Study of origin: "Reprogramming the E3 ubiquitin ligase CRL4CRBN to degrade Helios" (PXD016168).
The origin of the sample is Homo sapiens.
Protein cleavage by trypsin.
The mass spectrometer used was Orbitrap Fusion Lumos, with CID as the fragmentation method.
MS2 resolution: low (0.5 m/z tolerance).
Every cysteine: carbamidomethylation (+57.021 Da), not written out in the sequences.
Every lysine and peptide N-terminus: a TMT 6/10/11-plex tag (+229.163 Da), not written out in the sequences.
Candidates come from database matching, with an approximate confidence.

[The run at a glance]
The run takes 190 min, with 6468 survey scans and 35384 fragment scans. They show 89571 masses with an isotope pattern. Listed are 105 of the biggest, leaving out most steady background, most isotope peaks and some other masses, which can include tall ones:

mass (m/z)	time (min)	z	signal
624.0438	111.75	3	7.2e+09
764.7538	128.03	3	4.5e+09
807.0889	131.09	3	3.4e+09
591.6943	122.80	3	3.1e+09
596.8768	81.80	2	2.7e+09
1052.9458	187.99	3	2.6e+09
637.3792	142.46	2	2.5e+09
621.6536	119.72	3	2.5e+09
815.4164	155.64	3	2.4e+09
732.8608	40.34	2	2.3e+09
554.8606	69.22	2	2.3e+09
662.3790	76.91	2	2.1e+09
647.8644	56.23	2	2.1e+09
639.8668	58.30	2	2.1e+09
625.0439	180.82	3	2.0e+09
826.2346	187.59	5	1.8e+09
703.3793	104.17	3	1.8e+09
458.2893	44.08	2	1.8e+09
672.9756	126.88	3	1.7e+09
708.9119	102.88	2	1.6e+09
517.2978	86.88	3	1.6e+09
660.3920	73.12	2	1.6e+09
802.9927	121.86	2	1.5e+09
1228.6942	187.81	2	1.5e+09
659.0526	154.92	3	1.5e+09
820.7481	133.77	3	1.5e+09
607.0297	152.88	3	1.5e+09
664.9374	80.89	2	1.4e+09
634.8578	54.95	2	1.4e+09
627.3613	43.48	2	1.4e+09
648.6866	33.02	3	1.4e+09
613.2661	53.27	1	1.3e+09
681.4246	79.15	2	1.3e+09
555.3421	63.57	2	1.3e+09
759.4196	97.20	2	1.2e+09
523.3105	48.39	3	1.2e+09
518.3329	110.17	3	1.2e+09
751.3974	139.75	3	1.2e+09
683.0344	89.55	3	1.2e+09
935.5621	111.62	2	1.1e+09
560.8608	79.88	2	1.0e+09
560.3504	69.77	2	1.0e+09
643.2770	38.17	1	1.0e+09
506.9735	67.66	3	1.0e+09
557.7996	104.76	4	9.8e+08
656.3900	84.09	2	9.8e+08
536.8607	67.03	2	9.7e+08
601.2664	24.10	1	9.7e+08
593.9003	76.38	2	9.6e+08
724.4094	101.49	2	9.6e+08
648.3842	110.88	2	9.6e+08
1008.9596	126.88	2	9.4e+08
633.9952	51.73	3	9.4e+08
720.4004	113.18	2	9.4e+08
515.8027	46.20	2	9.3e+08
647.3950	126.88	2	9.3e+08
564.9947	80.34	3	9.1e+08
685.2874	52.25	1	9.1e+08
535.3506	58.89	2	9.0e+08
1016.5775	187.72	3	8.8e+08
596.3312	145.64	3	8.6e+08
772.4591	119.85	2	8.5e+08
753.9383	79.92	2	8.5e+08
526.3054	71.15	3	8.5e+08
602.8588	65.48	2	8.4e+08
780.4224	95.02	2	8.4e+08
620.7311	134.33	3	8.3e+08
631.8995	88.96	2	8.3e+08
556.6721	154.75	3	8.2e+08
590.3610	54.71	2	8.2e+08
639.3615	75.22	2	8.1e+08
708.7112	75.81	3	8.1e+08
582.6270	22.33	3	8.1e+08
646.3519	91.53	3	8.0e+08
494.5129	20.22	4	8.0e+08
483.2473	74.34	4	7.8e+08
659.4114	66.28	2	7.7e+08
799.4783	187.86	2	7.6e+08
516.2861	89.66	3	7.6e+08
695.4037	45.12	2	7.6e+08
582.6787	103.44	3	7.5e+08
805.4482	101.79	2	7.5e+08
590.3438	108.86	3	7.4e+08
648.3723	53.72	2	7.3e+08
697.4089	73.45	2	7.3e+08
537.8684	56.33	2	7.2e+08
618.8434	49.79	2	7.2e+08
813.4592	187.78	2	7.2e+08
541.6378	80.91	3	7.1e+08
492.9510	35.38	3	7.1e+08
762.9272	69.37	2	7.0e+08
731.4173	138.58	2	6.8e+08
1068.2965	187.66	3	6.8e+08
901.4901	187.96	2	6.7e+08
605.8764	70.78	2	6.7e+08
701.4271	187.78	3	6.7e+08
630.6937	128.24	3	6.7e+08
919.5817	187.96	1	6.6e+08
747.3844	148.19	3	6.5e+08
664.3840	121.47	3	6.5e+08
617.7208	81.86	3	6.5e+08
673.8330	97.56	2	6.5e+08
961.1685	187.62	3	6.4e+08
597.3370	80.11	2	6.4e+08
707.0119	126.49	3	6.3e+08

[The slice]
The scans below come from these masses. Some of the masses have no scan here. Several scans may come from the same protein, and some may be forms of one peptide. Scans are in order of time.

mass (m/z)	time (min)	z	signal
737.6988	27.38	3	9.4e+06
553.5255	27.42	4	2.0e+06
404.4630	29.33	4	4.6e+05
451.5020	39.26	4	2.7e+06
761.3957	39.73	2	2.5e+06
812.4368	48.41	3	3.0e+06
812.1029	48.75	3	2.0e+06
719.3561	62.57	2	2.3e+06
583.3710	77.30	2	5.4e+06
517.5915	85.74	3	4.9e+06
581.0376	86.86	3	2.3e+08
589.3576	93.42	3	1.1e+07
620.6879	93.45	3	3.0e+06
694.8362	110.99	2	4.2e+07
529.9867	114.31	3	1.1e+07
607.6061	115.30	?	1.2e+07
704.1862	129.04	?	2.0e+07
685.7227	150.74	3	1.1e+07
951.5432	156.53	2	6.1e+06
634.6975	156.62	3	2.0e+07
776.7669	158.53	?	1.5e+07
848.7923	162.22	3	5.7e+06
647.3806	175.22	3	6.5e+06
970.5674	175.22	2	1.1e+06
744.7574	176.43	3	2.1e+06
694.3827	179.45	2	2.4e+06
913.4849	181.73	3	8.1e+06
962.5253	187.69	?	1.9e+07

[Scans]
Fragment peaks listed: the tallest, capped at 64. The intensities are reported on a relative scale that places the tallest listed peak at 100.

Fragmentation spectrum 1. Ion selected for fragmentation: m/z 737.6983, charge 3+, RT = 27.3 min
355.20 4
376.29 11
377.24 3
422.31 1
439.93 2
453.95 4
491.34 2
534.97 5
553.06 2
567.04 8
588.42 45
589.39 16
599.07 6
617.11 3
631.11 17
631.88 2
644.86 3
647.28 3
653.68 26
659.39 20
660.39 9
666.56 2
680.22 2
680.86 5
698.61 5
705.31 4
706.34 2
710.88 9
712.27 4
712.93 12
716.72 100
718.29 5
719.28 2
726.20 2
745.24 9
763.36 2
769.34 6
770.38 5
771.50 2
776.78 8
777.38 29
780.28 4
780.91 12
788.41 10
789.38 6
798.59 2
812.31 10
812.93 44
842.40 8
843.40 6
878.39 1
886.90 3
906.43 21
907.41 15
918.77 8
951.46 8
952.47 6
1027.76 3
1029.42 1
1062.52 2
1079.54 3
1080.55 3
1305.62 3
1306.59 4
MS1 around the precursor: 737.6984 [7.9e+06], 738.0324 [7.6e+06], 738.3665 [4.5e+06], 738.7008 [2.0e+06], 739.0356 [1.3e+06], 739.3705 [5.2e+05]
Possible sequences:
* M(ox)YTQHPEQYEAPDK (confidence 0.99)
Fragment assignments: y1 = 376.29 | y2 = 491.34 | y3 = 588.42 | y4 = 659.39 | y5 = 788.41 | y6 = 951.46 | y7 = 1079.54 | y9 = 1305.62 | y9^2 = 653.68 | b1 = 377.24 | b4 = 769.34 | b5 = 906.43 | b5^2 = 453.95 | b7^2 = 567.04 | b8^2 = 631.11 | b9^2 = 712.27 | b11^2 = 812.31 | b13^2 = 918.77 | y3 iso1 = 589.39 | y4 iso1 = 660.39 | y5 iso1 = 789.38 | b5 iso1 = 907.41

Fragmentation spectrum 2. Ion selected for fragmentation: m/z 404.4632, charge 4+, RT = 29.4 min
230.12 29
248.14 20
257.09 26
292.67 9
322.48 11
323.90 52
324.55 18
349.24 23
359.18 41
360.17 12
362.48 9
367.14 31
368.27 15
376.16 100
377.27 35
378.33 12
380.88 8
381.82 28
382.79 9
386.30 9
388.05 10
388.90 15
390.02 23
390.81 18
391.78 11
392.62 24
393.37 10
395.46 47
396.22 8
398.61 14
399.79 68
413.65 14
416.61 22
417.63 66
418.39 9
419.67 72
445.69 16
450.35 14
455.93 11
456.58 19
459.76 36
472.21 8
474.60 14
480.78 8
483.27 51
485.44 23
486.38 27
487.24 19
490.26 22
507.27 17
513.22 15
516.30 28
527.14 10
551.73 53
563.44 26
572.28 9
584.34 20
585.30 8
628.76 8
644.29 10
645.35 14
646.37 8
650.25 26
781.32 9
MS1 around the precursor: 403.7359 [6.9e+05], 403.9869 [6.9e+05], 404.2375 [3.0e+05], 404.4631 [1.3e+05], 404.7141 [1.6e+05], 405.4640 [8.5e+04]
Possible sequences:
* EMCMHIAHK (confidence 0.99)
Fragment assignments: y1 = 376.16 | y2 = 513.22 | y3 = 584.34 | y4^2 = 349.24 | y5^2 = 417.63 | y6^2 = 483.27 | y7^2 = 563.44 | y8^2 = 628.76 | y8^3 = 419.67 | b1 = 359.18 | b2 = 490.26 | b3 = 650.25 | b4 = 781.32 | b5^2 = 459.76 | b6^2 = 516.30 | b7^2 = 551.73 | b2-H2O = 472.21 | b1 iso1 = 360.17 | y1 iso1 = 377.27 | y3 iso1 = 585.30

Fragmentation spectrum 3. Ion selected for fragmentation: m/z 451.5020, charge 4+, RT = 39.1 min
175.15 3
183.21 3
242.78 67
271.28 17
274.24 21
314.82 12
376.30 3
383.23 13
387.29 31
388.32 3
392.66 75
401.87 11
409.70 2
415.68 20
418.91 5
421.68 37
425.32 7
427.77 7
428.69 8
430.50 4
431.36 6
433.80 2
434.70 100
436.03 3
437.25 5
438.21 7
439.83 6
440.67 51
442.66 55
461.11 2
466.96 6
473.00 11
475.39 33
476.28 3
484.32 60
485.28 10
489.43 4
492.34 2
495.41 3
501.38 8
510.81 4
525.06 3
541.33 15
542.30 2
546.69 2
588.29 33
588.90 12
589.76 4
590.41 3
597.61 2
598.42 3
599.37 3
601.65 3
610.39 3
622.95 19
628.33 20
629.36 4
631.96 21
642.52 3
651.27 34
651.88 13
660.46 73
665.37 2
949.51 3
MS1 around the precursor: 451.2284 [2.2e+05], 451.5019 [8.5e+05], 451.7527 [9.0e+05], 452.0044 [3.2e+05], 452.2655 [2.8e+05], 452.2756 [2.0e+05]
Possible sequences:
* ALNHHFPESGPIVR (confidence 0.99)
Fragment assignments: y1 = 175.15 | y2 = 274.24 | y3 = 387.29 | y4 = 484.32 | y4^2 = 242.78 | y5 = 541.33 | y5^2 = 271.28 | y6 = 628.33 | y6^2 = 314.82 | y8^2 = 427.77 | y9^2 = 501.38 | b4 = 665.37 | b5^2 = 401.87 | b6 = 949.51 | b6^2 = 475.39 | b8^2 = 588.29 | b8^3 = 392.66 | b9^2 = 631.96 | b9^3 = 421.68 | b10^2 = 660.46 | b10^3 = 440.67 | b11^3 = 473.00 | y6-H2O = 610.39 | b9-H2O^2 = 622.95 | y3 iso1 = 388.32 | y4 iso1 = 485.28 | y5 iso1 = 542.30

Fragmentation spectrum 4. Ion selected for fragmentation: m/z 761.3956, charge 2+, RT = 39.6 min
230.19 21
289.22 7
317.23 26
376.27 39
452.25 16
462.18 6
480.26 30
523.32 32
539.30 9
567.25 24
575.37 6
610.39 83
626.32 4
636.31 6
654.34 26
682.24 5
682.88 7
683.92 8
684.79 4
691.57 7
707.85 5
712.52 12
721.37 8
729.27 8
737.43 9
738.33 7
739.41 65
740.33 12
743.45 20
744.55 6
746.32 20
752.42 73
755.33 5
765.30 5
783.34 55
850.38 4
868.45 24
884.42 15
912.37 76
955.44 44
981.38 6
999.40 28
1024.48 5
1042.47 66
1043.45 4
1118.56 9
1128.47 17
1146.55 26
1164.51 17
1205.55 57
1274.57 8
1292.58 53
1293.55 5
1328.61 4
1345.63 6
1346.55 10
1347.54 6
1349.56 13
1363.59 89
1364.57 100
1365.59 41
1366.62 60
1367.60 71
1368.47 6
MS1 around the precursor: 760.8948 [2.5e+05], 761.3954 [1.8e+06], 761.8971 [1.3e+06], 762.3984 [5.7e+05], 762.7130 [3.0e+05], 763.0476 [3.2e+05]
Possible sequences:
* SYSSEESFK (confidence 0.99)
Fragment assignments: y1 = 376.27 | y2 = 523.32 | y3 = 610.39 | y4 = 739.41 | y5 = 868.45 | y6 = 955.44 | y7 = 1042.47 | y8 = 1205.55 | b1 = 317.23 | b2 = 480.26 | b3 = 567.25 | b4 = 654.34 | b5 = 783.34 | b6 = 912.37 | b7 = 999.40 | b8 = 1146.55 | y4-H2O = 721.37 | y5-H2O = 850.38 | y7-H2O = 1024.48 | b2-H2O = 462.18 | b4-H2O = 636.31 | b5-H2O = 765.30 | b7-H2O = 981.38 | b8-H2O = 1128.47 | a1 = 289.22 | a2 = 452.25 | a3 = 539.30 | a4 = 626.32 | a5 = 755.33 | a6 = 884.42 | a8 = 1118.56 | prec-H2O^2 = 752.42 | y4 iso1 = 740.33 | y7 iso1 = 1043.45

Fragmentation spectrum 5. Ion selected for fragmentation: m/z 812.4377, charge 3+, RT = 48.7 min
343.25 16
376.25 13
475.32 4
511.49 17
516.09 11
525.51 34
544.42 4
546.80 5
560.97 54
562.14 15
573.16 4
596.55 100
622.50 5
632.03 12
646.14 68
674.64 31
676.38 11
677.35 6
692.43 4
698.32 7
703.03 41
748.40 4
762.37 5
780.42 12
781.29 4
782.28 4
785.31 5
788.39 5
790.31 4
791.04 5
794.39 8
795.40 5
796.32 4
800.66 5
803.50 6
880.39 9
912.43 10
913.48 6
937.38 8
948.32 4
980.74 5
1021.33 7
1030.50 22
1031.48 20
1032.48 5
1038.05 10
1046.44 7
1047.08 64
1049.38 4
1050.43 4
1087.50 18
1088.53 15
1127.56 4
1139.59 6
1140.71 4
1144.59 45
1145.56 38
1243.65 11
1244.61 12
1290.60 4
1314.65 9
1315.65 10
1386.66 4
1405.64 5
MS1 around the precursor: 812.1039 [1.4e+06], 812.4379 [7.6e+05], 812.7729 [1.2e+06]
Possible sequences:
* LPPCASGHAAVGGPQEN(deam)SVK (confidence 0.50)
* LPPCASGHAAVGGPQENSVK via the M+1 peak (confidence 0.20)
* LPPCASGHAAVGGPQ(deam)ENSVK (confidence 0.20)
Fragment assignments, taking the likeliest candidate: y1 = 376.25 | y2 = 475.32 | y8 = 1088.53 | y9 = 1145.56 | y10 = 1244.61 | y11 = 1315.65 | y13^2 = 762.37 | y14^2 = 791.04 | y19^2 = 1047.08 | b1 = 343.25 | b7 = 912.43 | b8 = 1049.38 | b8^2 = 525.51 | b9^2 = 560.97 | b10^2 = 596.55 | b11 = 1290.60 | b11^2 = 646.14 | b12^2 = 674.64 | b13^2 = 703.03 | b16^2 = 880.39 | b17^2 = 937.38 | b19^2 = 1030.50 | y3-H2O = 544.42 | y5-H2O = 788.39 | y9-H2O = 1127.56 | y19-H2O^2 = 1038.05 | b7 iso1 = 913.48

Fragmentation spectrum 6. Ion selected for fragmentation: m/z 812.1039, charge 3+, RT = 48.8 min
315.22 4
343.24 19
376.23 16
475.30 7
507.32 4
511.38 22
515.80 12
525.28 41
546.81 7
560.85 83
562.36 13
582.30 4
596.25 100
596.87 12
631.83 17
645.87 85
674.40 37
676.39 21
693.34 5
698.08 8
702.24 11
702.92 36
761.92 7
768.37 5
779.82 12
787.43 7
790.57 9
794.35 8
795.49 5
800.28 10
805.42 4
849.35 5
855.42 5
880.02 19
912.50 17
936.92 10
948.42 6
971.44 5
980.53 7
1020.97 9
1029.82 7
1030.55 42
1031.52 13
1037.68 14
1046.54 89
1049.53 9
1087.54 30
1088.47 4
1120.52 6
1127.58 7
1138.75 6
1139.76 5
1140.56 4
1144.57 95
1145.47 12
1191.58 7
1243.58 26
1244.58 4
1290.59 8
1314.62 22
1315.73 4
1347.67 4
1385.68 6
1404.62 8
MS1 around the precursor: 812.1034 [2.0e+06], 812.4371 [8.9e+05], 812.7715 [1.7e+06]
Possible sequences:
* LPPCASGHAAVGGPQENSVK (confidence 0.99)
Fragment assignments: y1 = 376.23 | y2 = 475.30 | y3 = 562.36 | y4 = 676.39 | y5 = 805.42 | y7 = 1030.55 | y7^2 = 515.80 | y8 = 1087.54 | y9 = 1144.57 | y10 = 1243.58 | y11 = 1314.62 | y12 = 1385.68 | y12^2 = 693.34 | y13^2 = 761.92 | y14^2 = 790.57 | y19^2 = 1046.54 | y19^3 = 698.08 | b1 = 343.24 | b5 = 768.37 | b6 = 855.42 | b7 = 912.50 | b8 = 1049.53 | b8^2 = 525.28 | b9 = 1120.52 | b9^2 = 560.85 | b10 = 1191.58 | b10^2 = 596.25 | b11 = 1290.59 | b11^2 = 645.87 | b12 = 1347.67 | b12^2 = 674.40 | b13 = 1404.62 | b13^2 = 702.92 | b16^2 = 880.02 | b17^2 = 936.92 | b18^2 = 980.53 | y5-H2O = 787.43 | y9-NH3 = 1127.58 | y19-H2O^2 = 1037.68 | b18-H2O^2 = 971.44 | b19-H2O^2 = 1020.97 | a1 = 315.22 | y8 iso1 = 1088.47 | y9 iso1 = 1145.47 | y10 iso1 = 1244.58 | y11 iso1 = 1315.73

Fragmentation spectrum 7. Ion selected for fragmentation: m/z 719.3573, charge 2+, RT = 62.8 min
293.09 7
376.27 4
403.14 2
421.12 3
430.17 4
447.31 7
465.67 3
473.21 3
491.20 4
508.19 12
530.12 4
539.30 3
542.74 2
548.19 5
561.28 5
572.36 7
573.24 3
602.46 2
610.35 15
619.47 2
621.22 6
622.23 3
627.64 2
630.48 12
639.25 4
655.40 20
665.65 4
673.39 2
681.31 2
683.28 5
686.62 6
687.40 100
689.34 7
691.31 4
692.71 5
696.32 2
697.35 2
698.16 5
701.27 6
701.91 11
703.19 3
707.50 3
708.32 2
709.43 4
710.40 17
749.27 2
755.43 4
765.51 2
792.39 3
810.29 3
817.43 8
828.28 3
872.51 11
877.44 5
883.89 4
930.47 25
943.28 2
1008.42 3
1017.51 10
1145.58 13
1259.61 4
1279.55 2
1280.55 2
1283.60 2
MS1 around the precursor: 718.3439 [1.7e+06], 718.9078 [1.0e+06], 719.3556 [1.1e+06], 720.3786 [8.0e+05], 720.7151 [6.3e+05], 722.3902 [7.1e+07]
Possible sequences:
* TVMQQLSQNC (confidence 0.99)
Fragment assignments: y2 = 293.09 | y3 = 421.12 | y4 = 508.19 | y5 = 621.22 | y6 = 749.27 | y7 = 877.44 | y8 = 1008.42 | b2 = 430.17 | b3 = 561.28 | b4 = 689.34 | b5 = 817.43 | b6 = 930.47 | b7 = 1017.51 | b8 = 1145.58 | b9 = 1259.61 | y3-H2O = 403.14 | y4-NH3 = 491.20 | prec-H2O^2 = 710.40 | y5 iso1 = 622.23

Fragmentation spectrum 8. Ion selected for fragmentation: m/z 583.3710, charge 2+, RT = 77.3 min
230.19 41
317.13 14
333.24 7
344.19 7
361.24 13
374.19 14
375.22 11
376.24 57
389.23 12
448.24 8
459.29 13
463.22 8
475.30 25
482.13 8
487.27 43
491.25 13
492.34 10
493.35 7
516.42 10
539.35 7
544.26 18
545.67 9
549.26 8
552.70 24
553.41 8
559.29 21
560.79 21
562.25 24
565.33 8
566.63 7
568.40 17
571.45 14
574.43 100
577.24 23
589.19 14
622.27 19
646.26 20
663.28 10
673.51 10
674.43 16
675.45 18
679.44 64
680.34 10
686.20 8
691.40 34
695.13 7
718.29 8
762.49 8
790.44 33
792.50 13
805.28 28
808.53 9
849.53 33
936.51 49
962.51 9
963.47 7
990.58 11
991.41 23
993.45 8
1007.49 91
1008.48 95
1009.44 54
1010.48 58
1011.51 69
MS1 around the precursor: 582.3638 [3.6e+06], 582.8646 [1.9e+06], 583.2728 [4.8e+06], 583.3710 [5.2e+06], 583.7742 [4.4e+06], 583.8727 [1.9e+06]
Possible sequences:
* SGLGFVK (confidence 0.99)
Fragment assignments: y1 = 376.24 | y2 = 475.30 | y3 = 622.27 | y4 = 679.44 | y5 = 792.50 | y6 = 849.53 | b1 = 317.13 | b2 = 374.19 | b3 = 487.27 | b4 = 544.26 | b5 = 691.40 | b6 = 790.44 | a3 = 459.29 | a6 = 762.49 | prec-H2O^2 = 574.43 | y4 iso1 = 680.34

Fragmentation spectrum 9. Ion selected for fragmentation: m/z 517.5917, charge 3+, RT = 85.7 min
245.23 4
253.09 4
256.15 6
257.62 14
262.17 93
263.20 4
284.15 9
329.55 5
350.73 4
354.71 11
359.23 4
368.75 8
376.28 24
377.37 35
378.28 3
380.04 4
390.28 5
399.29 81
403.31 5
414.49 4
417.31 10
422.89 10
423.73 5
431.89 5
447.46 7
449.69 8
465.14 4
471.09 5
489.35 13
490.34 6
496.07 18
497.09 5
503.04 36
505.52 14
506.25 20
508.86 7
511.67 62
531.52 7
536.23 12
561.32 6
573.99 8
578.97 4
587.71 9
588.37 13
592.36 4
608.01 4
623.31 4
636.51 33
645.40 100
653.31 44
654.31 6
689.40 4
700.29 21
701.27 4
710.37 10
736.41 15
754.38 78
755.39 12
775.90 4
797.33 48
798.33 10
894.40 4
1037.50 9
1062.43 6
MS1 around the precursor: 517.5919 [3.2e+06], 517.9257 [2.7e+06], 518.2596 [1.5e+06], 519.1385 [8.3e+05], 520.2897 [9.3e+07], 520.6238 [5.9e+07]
Possible sequences:
* EFFTPWHDSR (confidence 0.99)
Fragment assignments: y2 = 262.17 | y4^2 = 257.62 | y5 = 700.29 | y5^2 = 350.73 | y6 = 797.33 | y6^2 = 399.29 | y7^2 = 449.69 | b1 = 359.23 | b2 = 506.25 | b3 = 653.31 | b4 = 754.38 | b6 = 1037.50 | b8^2 = 645.40 | b4-H2O = 736.41 | b5-H2O^2 = 417.31 | b8-H2O^2 = 636.51 | b7^2 or y9-H2O^2 = 587.71 | prec-H2O^3 = 511.67 | b3 iso1 = 654.31 | y5 iso1 = 701.27 | b4 iso1 = 755.39 | y6 iso1 = 798.33

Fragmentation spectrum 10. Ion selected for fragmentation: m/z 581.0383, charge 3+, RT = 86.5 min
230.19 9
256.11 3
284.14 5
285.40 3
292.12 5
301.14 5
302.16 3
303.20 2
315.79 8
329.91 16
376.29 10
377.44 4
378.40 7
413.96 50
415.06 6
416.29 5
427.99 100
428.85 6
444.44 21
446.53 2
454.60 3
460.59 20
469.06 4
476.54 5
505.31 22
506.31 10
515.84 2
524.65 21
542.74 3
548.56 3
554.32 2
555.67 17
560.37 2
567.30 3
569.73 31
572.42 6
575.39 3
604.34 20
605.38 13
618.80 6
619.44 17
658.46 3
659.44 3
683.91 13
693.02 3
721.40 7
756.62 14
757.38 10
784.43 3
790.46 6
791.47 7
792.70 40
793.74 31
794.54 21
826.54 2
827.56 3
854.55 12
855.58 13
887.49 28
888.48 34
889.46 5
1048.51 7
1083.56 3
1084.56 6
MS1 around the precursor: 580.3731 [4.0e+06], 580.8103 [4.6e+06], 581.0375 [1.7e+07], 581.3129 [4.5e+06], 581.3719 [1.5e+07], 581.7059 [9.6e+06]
Possible sequences:
* AKPVPWVEK (confidence 0.99)
Fragment assignments: y1 = 376.29 | y2 = 505.31 | y3 = 604.34 | y4 = 790.46 | y5 = 887.49 | y5^2 = 444.44 | y7 = 1083.56 | b1 = 301.14 | b2 = 658.46 | b2^2 = 329.91 | b4 = 854.55 | b4^2 = 427.99 | b5^2 = 476.54 | b6^2 = 569.73 | b7^2 = 618.80 | b8^2 = 683.91 | y2 iso1 = 506.31

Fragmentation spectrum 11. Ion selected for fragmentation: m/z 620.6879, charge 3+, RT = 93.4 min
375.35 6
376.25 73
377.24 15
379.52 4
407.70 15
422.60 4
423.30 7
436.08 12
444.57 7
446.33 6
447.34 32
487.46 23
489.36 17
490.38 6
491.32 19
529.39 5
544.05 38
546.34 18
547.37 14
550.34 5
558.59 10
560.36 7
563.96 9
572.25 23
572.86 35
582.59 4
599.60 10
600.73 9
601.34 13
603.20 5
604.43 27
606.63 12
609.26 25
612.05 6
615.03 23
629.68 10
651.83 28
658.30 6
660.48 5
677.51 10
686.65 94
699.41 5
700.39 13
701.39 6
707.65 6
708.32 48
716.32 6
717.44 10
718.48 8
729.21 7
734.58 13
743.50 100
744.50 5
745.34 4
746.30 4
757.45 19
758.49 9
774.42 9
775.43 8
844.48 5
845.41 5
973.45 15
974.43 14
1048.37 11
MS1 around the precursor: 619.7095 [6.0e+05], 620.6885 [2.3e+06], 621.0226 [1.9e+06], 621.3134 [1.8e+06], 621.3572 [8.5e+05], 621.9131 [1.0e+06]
Possible sequences:
* EAVSEVELGGNGLK (confidence 0.99)
Fragment assignments: y1 = 376.25 | y2 = 489.36 | y3 = 546.34 | y4 = 660.48 | y5 = 717.44 | y6 = 774.42 | y9^2 = 558.59 | b6 = 844.48 | b7 = 973.45 | b7^2 = 487.46 | b8^2 = 544.05 | b9^2 = 572.25 | b12^2 = 686.65 | y5-H2O = 699.41 | y5-NH3 = 700.39 | y6-NH3 = 757.45 | b12-H2O^2 = 677.51 | prec-H2O^3 = 615.03 | y1 iso1 = 377.24 | y2 iso1 = 490.38 | y5-NH3 iso1 = 701.39 | y6-NH3 iso1 = 758.49

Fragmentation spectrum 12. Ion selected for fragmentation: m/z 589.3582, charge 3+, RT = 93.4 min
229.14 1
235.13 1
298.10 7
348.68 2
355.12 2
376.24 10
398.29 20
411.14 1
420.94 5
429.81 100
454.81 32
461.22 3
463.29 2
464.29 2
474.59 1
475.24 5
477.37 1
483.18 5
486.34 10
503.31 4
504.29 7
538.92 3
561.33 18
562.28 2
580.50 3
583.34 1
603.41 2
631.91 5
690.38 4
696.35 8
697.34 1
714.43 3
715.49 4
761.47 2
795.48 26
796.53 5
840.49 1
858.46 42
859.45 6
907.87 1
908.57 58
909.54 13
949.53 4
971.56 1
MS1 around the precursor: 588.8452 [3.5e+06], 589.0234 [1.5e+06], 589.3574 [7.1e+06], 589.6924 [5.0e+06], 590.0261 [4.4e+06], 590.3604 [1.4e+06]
Possible sequences:
* ANAPLVIPAEGQK (confidence 0.99)
Fragment assignments: y1 = 376.24 | y2 = 504.29 | y3 = 561.33 | y4 = 690.38 | y5 = 761.47 | y6 = 858.46 | y6^2 = 429.81 | y7 = 971.56 | b4 = 583.34 | b5 = 696.35 | b6 = 795.48 | b7 = 908.57 | b7^2 = 454.81 | b8^2 = 503.31 | b9^2 = 538.92 | b6^2 or b2-NH3 = 398.29 | y3 iso1 = 562.28 | b5 iso1 = 697.34 | b6 iso1 = 796.53 | y6 iso1 = 859.45 | b7 iso1 = 909.54

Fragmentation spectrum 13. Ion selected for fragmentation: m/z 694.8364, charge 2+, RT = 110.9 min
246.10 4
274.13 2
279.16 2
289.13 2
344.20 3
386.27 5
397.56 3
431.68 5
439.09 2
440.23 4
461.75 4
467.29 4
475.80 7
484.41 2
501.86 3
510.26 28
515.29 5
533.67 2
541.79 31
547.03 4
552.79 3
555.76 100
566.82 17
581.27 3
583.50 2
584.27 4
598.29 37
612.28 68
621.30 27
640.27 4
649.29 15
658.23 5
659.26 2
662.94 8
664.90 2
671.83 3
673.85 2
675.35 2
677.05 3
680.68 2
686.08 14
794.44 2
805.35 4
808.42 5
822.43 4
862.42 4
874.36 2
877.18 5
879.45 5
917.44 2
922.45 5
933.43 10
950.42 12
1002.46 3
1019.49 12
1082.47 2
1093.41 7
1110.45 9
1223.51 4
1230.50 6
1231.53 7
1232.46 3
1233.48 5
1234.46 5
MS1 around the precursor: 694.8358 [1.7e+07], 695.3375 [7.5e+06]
Possible sequences:
* RECFGACLF (confidence 0.99)
Fragment assignments: y2 = 279.16 | y3 = 439.09 | y4 = 510.26 | y7 = 874.36 | b1 = 386.27 | b2 = 515.29 | b3 = 675.35 | b4 = 822.43 | b5 = 879.45 | b6 = 950.42 | b7 = 1110.45 | b7^2 = 555.76 | b8 = 1223.51 | b8^2 = 612.28 | b3-NH3 = 658.23 | b4-NH3 = 805.35 | b5-NH3 = 862.42 | b6-NH3 = 933.43 | b7-NH3 = 1093.41 | a6 = 922.45 | prec-H2O^2 = 686.08 | b3-NH3 iso1 = 659.26

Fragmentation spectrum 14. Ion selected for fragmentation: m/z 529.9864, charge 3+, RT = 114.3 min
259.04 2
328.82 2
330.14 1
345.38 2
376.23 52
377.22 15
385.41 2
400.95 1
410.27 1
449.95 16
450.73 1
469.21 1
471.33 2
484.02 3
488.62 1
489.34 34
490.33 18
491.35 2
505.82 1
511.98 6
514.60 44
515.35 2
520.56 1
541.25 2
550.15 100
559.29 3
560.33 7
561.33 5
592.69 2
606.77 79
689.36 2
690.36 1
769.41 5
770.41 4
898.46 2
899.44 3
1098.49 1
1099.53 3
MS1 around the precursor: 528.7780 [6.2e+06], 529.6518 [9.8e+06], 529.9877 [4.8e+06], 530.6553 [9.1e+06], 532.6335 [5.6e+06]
Possible sequences:
* VETPLEEAIK via the M+1 peak (confidence 0.90)
* AFLQLCHLK (confidence 0.10)
Fragment assignments, taking the likeliest candidate: y1 = 376.23 | y2 = 489.34 | y3 = 560.33 | b3 = 559.29 | b5 = 769.41 | b6 = 898.46 | b6^2 = 449.95 | b8 = 1098.49 | b8^2 = 550.15 | b9^2 = 606.77 | b7^2 or y7^2 = 514.60 | y1 iso1 = 377.22

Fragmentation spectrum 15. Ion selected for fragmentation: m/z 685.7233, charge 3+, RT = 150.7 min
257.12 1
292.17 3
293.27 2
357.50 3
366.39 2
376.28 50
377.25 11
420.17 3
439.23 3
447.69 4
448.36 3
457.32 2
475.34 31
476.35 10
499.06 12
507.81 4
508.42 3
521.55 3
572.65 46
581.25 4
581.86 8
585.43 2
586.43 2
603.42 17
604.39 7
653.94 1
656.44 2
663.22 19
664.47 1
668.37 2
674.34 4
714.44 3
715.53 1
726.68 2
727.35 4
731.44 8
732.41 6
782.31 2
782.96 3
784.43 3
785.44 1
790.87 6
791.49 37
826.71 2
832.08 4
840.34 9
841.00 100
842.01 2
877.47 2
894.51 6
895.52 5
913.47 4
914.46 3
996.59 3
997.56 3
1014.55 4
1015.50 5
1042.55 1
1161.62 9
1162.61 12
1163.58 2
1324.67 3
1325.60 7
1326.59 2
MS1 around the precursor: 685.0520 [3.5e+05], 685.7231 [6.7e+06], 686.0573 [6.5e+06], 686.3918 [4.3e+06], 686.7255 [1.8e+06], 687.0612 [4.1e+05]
Possible sequences:
* ILEAQETFYQQVK (confidence 0.99)
Fragment assignments: y1 = 376.28 | y2 = 475.34 | y3 = 603.42 | y4 = 731.44 | y5 = 894.51 | b4 = 656.44 | b5 = 784.43 | b6 = 913.47 | b7 = 1014.55 | b7^2 = 507.81 | b8 = 1161.62 | b8^2 = 581.25 | b9 = 1324.67 | b9^2 = 663.22 | b11^2 = 790.87 | b12^2 = 840.34 | y3-NH3 = 586.43 | y4-NH3 = 714.44 | b7-H2O = 996.59 | b7-NH3 = 997.56 | b7-H2O^2 = 499.06 | b8-H2O^2 = 572.65 | y1 iso1 = 377.25 | y2 iso1 = 476.35 | y3 iso1 = 604.39 | y4-NH3 iso1 = 715.53 | b5 iso1 = 785.44

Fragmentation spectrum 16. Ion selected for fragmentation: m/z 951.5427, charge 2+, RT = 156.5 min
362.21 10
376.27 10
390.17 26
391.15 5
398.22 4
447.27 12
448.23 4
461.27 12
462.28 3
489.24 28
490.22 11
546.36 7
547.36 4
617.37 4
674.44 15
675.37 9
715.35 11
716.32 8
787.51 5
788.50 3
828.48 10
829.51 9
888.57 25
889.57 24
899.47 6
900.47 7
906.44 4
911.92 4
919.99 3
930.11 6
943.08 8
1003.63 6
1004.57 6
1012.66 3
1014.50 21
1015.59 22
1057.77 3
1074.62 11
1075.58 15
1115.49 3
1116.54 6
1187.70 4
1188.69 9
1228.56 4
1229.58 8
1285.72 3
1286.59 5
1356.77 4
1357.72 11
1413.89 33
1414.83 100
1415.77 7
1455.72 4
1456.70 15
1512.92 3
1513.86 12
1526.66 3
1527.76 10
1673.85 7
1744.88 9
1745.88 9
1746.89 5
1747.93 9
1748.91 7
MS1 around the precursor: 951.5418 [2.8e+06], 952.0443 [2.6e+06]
Possible sequences:
* CVPEIADTLGAVAK (confidence 0.99)
Fragment assignments: y1 = 376.27 | y2 = 447.27 | y3 = 546.36 | y4 = 617.37 | y5 = 674.44 | y6 = 787.51 | y7 = 888.57 | y8 = 1003.63 | y9 = 1074.62 | y10 = 1187.70 | y12 = 1413.89 | y13 = 1512.92 | b1 = 390.17 | b2 = 489.24 | b4 = 715.35 | b5 = 828.48 | b6 = 899.47 | b7 = 1014.50 | b8 = 1115.49 | b9 = 1228.56 | b10 = 1285.72 | b11 = 1356.77 | b12 = 1455.72 | b13 = 1526.66 | a1 = 362.21 | a2 = 461.27 | b1 iso1 = 391.15 | y2 iso1 = 448.23 | b2 iso1 = 490.22 | y6 iso1 = 788.50

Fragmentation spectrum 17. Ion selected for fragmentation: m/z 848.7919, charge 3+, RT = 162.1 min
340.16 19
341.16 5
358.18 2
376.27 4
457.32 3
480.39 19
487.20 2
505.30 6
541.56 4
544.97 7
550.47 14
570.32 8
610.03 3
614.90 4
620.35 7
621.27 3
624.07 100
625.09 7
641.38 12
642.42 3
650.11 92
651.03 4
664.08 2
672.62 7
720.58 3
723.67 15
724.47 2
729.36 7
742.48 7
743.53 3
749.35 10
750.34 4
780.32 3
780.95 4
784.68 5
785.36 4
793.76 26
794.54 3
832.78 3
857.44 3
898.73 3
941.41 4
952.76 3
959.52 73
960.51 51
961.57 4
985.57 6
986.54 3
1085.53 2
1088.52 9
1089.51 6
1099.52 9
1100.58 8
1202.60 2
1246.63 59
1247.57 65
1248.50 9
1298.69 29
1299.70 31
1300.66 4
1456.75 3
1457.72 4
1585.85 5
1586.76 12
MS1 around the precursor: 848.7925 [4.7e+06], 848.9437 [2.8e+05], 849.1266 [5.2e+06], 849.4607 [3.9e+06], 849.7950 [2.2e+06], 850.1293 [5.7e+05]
Possible sequences:
* QVLATDQNFPLEPIEDEK (confidence 0.99)
Fragment assignments: y1 = 376.27 | y2 = 505.30 | y3 = 620.35 | y4 = 749.35 | y6 = 959.52 | y6^2 = 480.39 | y7 = 1088.52 | y9 = 1298.69 | y9^2 = 650.11 | y10^2 = 723.67 | y11^2 = 780.32 | b1 = 358.18 | b2 = 457.32 | b3 = 570.32 | b4 = 641.38 | b5 = 742.48 | b6 = 857.44 | b7 = 985.57 | b8 = 1099.52 | b8^2 = 550.47 | b9 = 1246.63 | b9^2 = 624.07 | b11 = 1456.75 | b12 = 1585.85 | b12^2 = 793.76 | y2-H2O = 487.20 | y6-H2O = 941.41 | b9-H2O^2 = 614.90 | y3 iso1 = 621.27 | b4 iso1 = 642.42 | b5 iso1 = 743.53 | y4 iso1 = 750.34 | y6 iso1 = 960.51 | b7 iso1 = 986.54 | y7 iso1 = 1089.51

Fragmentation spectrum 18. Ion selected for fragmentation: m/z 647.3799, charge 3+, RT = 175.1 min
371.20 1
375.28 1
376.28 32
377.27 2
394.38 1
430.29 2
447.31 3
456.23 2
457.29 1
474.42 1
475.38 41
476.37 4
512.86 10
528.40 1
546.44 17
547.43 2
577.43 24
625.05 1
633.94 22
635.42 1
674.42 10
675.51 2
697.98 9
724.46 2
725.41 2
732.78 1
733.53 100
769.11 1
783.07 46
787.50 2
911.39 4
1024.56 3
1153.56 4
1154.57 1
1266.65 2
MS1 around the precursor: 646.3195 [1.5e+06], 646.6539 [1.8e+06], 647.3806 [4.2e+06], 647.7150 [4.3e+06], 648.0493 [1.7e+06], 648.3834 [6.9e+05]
Possible sequences:
* AEPPTWLELQAVK (confidence 0.99)
Fragment assignments: y1 = 376.28 | y2 = 475.38 | y3 = 546.44 | y4 = 674.42 | y5 = 787.50 | b2 = 430.29 | b5 = 725.41 | b6 = 911.39 | b6^2 = 456.23 | b7 = 1024.56 | b7^2 = 512.86 | b8 = 1153.56 | b8^2 = 577.43 | b9 = 1266.65 | b9^2 = 633.94 | b10^2 = 697.98 | b11^2 = 733.53 | b12^2 = 783.07 | b6-H2O^2 = 447.31 | y1 iso1 = 377.27 | y2 iso1 = 476.37 | y3 iso1 = 547.43 | y4 iso1 = 675.51 | b8 iso1 = 1154.57

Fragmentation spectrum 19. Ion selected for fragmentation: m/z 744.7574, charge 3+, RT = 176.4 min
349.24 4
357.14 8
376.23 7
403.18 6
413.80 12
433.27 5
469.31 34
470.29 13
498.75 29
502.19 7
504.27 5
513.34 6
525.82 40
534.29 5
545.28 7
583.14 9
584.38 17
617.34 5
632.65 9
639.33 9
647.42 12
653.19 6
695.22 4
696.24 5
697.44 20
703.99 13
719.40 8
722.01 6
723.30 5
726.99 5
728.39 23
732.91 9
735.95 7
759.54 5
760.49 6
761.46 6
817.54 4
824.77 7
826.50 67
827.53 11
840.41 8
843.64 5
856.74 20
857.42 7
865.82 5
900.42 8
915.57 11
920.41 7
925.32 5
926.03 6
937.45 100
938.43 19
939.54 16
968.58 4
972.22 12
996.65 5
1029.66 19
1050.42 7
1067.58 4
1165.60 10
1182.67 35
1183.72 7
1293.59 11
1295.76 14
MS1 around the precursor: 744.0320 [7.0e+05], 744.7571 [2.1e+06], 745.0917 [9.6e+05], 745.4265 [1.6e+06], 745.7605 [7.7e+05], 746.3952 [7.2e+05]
Possible sequences:
* IAVALEIGADLPSNHVIDR (confidence 0.99)
Fragment assignments: y3 = 403.18 | y4 = 502.19 | y5 = 639.33 | y7 = 840.41 | y8 = 937.45 | y8^2 = 469.31 | y9 = 1050.42 | y9^2 = 525.82 | y10 = 1165.60 | y12 = 1293.59 | y12^2 = 647.42 | y13^2 = 703.99 | b3 = 513.34 | b4 = 584.38 | b5 = 697.44 | b6 = 826.50 | b6^2 = 413.80 | b8 = 996.65 | b8^2 = 498.75 | b9 = 1067.58 | b9^2 = 534.29 | b10 = 1182.67 | b11 = 1295.76 | b16^2 = 915.57 | b17^2 = 972.22 | b18^2 = 1029.66 | y8-NH3 = 920.41 | a8 = 968.58 | y10^2 or b10-H2O^2 = 583.14 | b6 iso1 = 827.53 | y8 iso1 = 938.43 | b10 iso1 = 1183.72

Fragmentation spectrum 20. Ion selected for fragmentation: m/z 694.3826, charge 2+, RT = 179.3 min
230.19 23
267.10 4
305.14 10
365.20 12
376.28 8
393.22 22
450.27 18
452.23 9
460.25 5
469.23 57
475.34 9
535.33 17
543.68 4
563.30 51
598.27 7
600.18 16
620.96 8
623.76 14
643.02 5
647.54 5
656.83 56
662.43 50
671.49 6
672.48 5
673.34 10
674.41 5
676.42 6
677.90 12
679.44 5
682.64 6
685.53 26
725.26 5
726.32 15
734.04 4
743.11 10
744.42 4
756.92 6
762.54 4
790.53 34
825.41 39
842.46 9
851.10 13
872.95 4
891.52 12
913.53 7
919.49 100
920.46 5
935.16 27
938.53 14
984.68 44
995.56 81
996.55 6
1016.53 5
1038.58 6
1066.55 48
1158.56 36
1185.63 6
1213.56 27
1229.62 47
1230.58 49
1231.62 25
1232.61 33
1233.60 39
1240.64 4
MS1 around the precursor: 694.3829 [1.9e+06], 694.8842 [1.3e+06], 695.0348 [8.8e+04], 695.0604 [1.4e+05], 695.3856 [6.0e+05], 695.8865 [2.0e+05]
Possible sequences:
* YGIVQEFFR (confidence 0.99)
Fragment assignments: y3 = 469.23 | y4 = 598.27 | y5 = 726.32 | y6 = 825.41 | y7 = 938.53 | y8 = 995.56 | b1 = 393.22 | b2 = 450.27 | b3 = 563.30 | b4 = 662.43 | b5 = 790.53 | b6 = 919.49 | b7 = 1066.55 | b8 = 1213.56 | y2-NH3 = 305.14 | y3-NH3 = 452.23 | a1 = 365.20 | a3 = 535.33 | a5 = 762.54 | a6 = 891.52 | a7 = 1038.58 | a8 = 1185.63 | prec-H2O^2 = 685.53 | y8 iso1 = 996.55

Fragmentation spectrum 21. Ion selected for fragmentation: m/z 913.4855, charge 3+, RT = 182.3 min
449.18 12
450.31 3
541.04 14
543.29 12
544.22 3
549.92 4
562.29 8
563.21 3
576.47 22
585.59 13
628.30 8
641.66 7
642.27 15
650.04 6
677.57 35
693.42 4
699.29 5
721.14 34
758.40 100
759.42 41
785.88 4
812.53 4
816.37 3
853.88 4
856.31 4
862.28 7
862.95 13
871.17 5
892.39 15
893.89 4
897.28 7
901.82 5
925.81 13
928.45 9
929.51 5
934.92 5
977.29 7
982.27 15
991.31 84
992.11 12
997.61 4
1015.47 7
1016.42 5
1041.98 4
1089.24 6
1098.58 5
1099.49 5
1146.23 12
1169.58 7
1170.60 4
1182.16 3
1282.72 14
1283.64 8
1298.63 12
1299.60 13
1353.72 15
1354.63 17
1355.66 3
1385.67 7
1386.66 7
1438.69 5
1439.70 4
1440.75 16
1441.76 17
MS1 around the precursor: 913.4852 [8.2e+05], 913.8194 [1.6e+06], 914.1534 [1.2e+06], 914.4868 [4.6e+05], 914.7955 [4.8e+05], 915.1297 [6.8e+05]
Possible sequences:
* AELPPPYTAIASPDASGIPVINCR (confidence 0.99)
Fragment assignments: y3 = 449.18 | y4 = 562.29 | y6 = 758.40 | y8 = 928.45 | y9 = 1015.47 | y12 = 1298.63 | y12^2 = 650.04 | y13 = 1385.67 | y13^2 = 693.42 | b3 = 543.29 | b7 = 997.61 | b9 = 1169.58 | b10 = 1282.72 | b11 = 1353.72 | b11^2 = 677.57 | b12 = 1440.75 | b12^2 = 721.14 | b18^2 = 991.31 | b20^2 = 1089.24 | y14-H2O = 1438.69 | b6-H2O = 816.37 | b18-H2O^2 = 982.27 | y3 iso1 = 450.31 | y4 iso1 = 563.21 | y6 iso1 = 759.42 | y8 iso1 = 929.51 | y9 iso1 = 1016.42 | b9 iso1 = 1170.60 | b10 iso1 = 1283.64 | y13 iso1 = 1386.66 | b12 iso1 = 1441.76

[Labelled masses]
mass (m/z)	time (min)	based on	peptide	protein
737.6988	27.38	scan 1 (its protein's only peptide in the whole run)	M(ox)YTQHPEQYEAPDK	TNPO2 (rests on one peptide)
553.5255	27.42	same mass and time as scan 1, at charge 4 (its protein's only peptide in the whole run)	M(ox)YTQHPEQYEAPDK	TNPO2 (rests on one peptide)
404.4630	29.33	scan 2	EMCMHIAHK	MYO7B
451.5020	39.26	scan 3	ALNHHFPESGPIVR	TINF2
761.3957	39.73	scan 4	SYSSEESFK	ZNF408
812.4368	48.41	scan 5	LPPCASGHAAVGGPQEN(deam)SVK (uncertain)	ICE1
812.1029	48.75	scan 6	LPPCASGHAAVGGPQENSVK	ICE1
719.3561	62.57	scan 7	TVMQQLSQNC	RFC4
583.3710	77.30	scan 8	SGLGFVK	ICE1
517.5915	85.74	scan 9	EFFTPWHDSR	MYO7B
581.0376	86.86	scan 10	AKPVPWVEK	RFC4
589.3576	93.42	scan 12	ANAPLVIPAEGQK	MYO7B
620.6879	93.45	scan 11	EAVSEVELGGNGLK	MTCL2
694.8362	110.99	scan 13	RECFGACLF	CLTC
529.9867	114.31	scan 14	VETPLEEAIK via the M+1 peak	NAA15
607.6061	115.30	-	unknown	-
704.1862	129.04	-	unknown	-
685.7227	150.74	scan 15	ILEAQETFYQQVK	TINF2
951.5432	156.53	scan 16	CVPEIADTLGAVAK	PRMT5
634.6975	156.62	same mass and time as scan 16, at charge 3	CVPEIADTLGAVAK	PRMT5
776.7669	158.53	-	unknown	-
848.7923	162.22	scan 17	QVLATDQNFPLEPIEDEK	ALKBH1
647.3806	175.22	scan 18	AEPPTWLELQAVK	MYO7B
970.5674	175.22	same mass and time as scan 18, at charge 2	AEPPTWLELQAVK	MYO7B
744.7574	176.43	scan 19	IAVALEIGADLPSNHVIDR	PRMT5
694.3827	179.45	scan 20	YGIVQEFFR	MTCL2
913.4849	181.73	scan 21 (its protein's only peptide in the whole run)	AELPPPYTAIASPDASGIPVINCR	PIP4P2 (rests on one peptide)
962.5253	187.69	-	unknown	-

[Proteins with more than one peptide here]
- Scans 2, 9, 12 and 18: 4 peptides of Unconventional myosin-VIIb (MYO7B, Q6PIF6). These scans cover residues 880-892, 1180-1192, 1221-1229 and 1288-1297 of its 2116 residues.
- Scans 3 and 15: 2 peptides of TERF1-interacting nuclear factor 2 (TINF2, Q9BSI4). These scans cover residues 82-95 and 107-119 of its 451 residues.
- Scans 5, 6 and 8: 2 peptides of Little elongation complex subunit 1 (ICE1, Q9Y2F5). These scans cover residues 781-787 and 1731-1750 of its 2266 residues.
- Scans 7 and 10: 2 peptides of Replication factor C subunit 4 (RFC4, P35249). These scans cover residues 35-43 and 354-363 of its 363 residues.
- Scans 11 and 20: 2 peptides of Microtubule cross-linking factor 2 (MTCL2, O94964). These scans cover residues 1147-1160 and 1525-1533 of its 1661 residues.
- Scans 16 and 19: 2 peptides of Protein arginine N-methyltransferase 5 (PRMT5, O14744). These scans cover residues 22-35 and 202-220 of its 637 residues.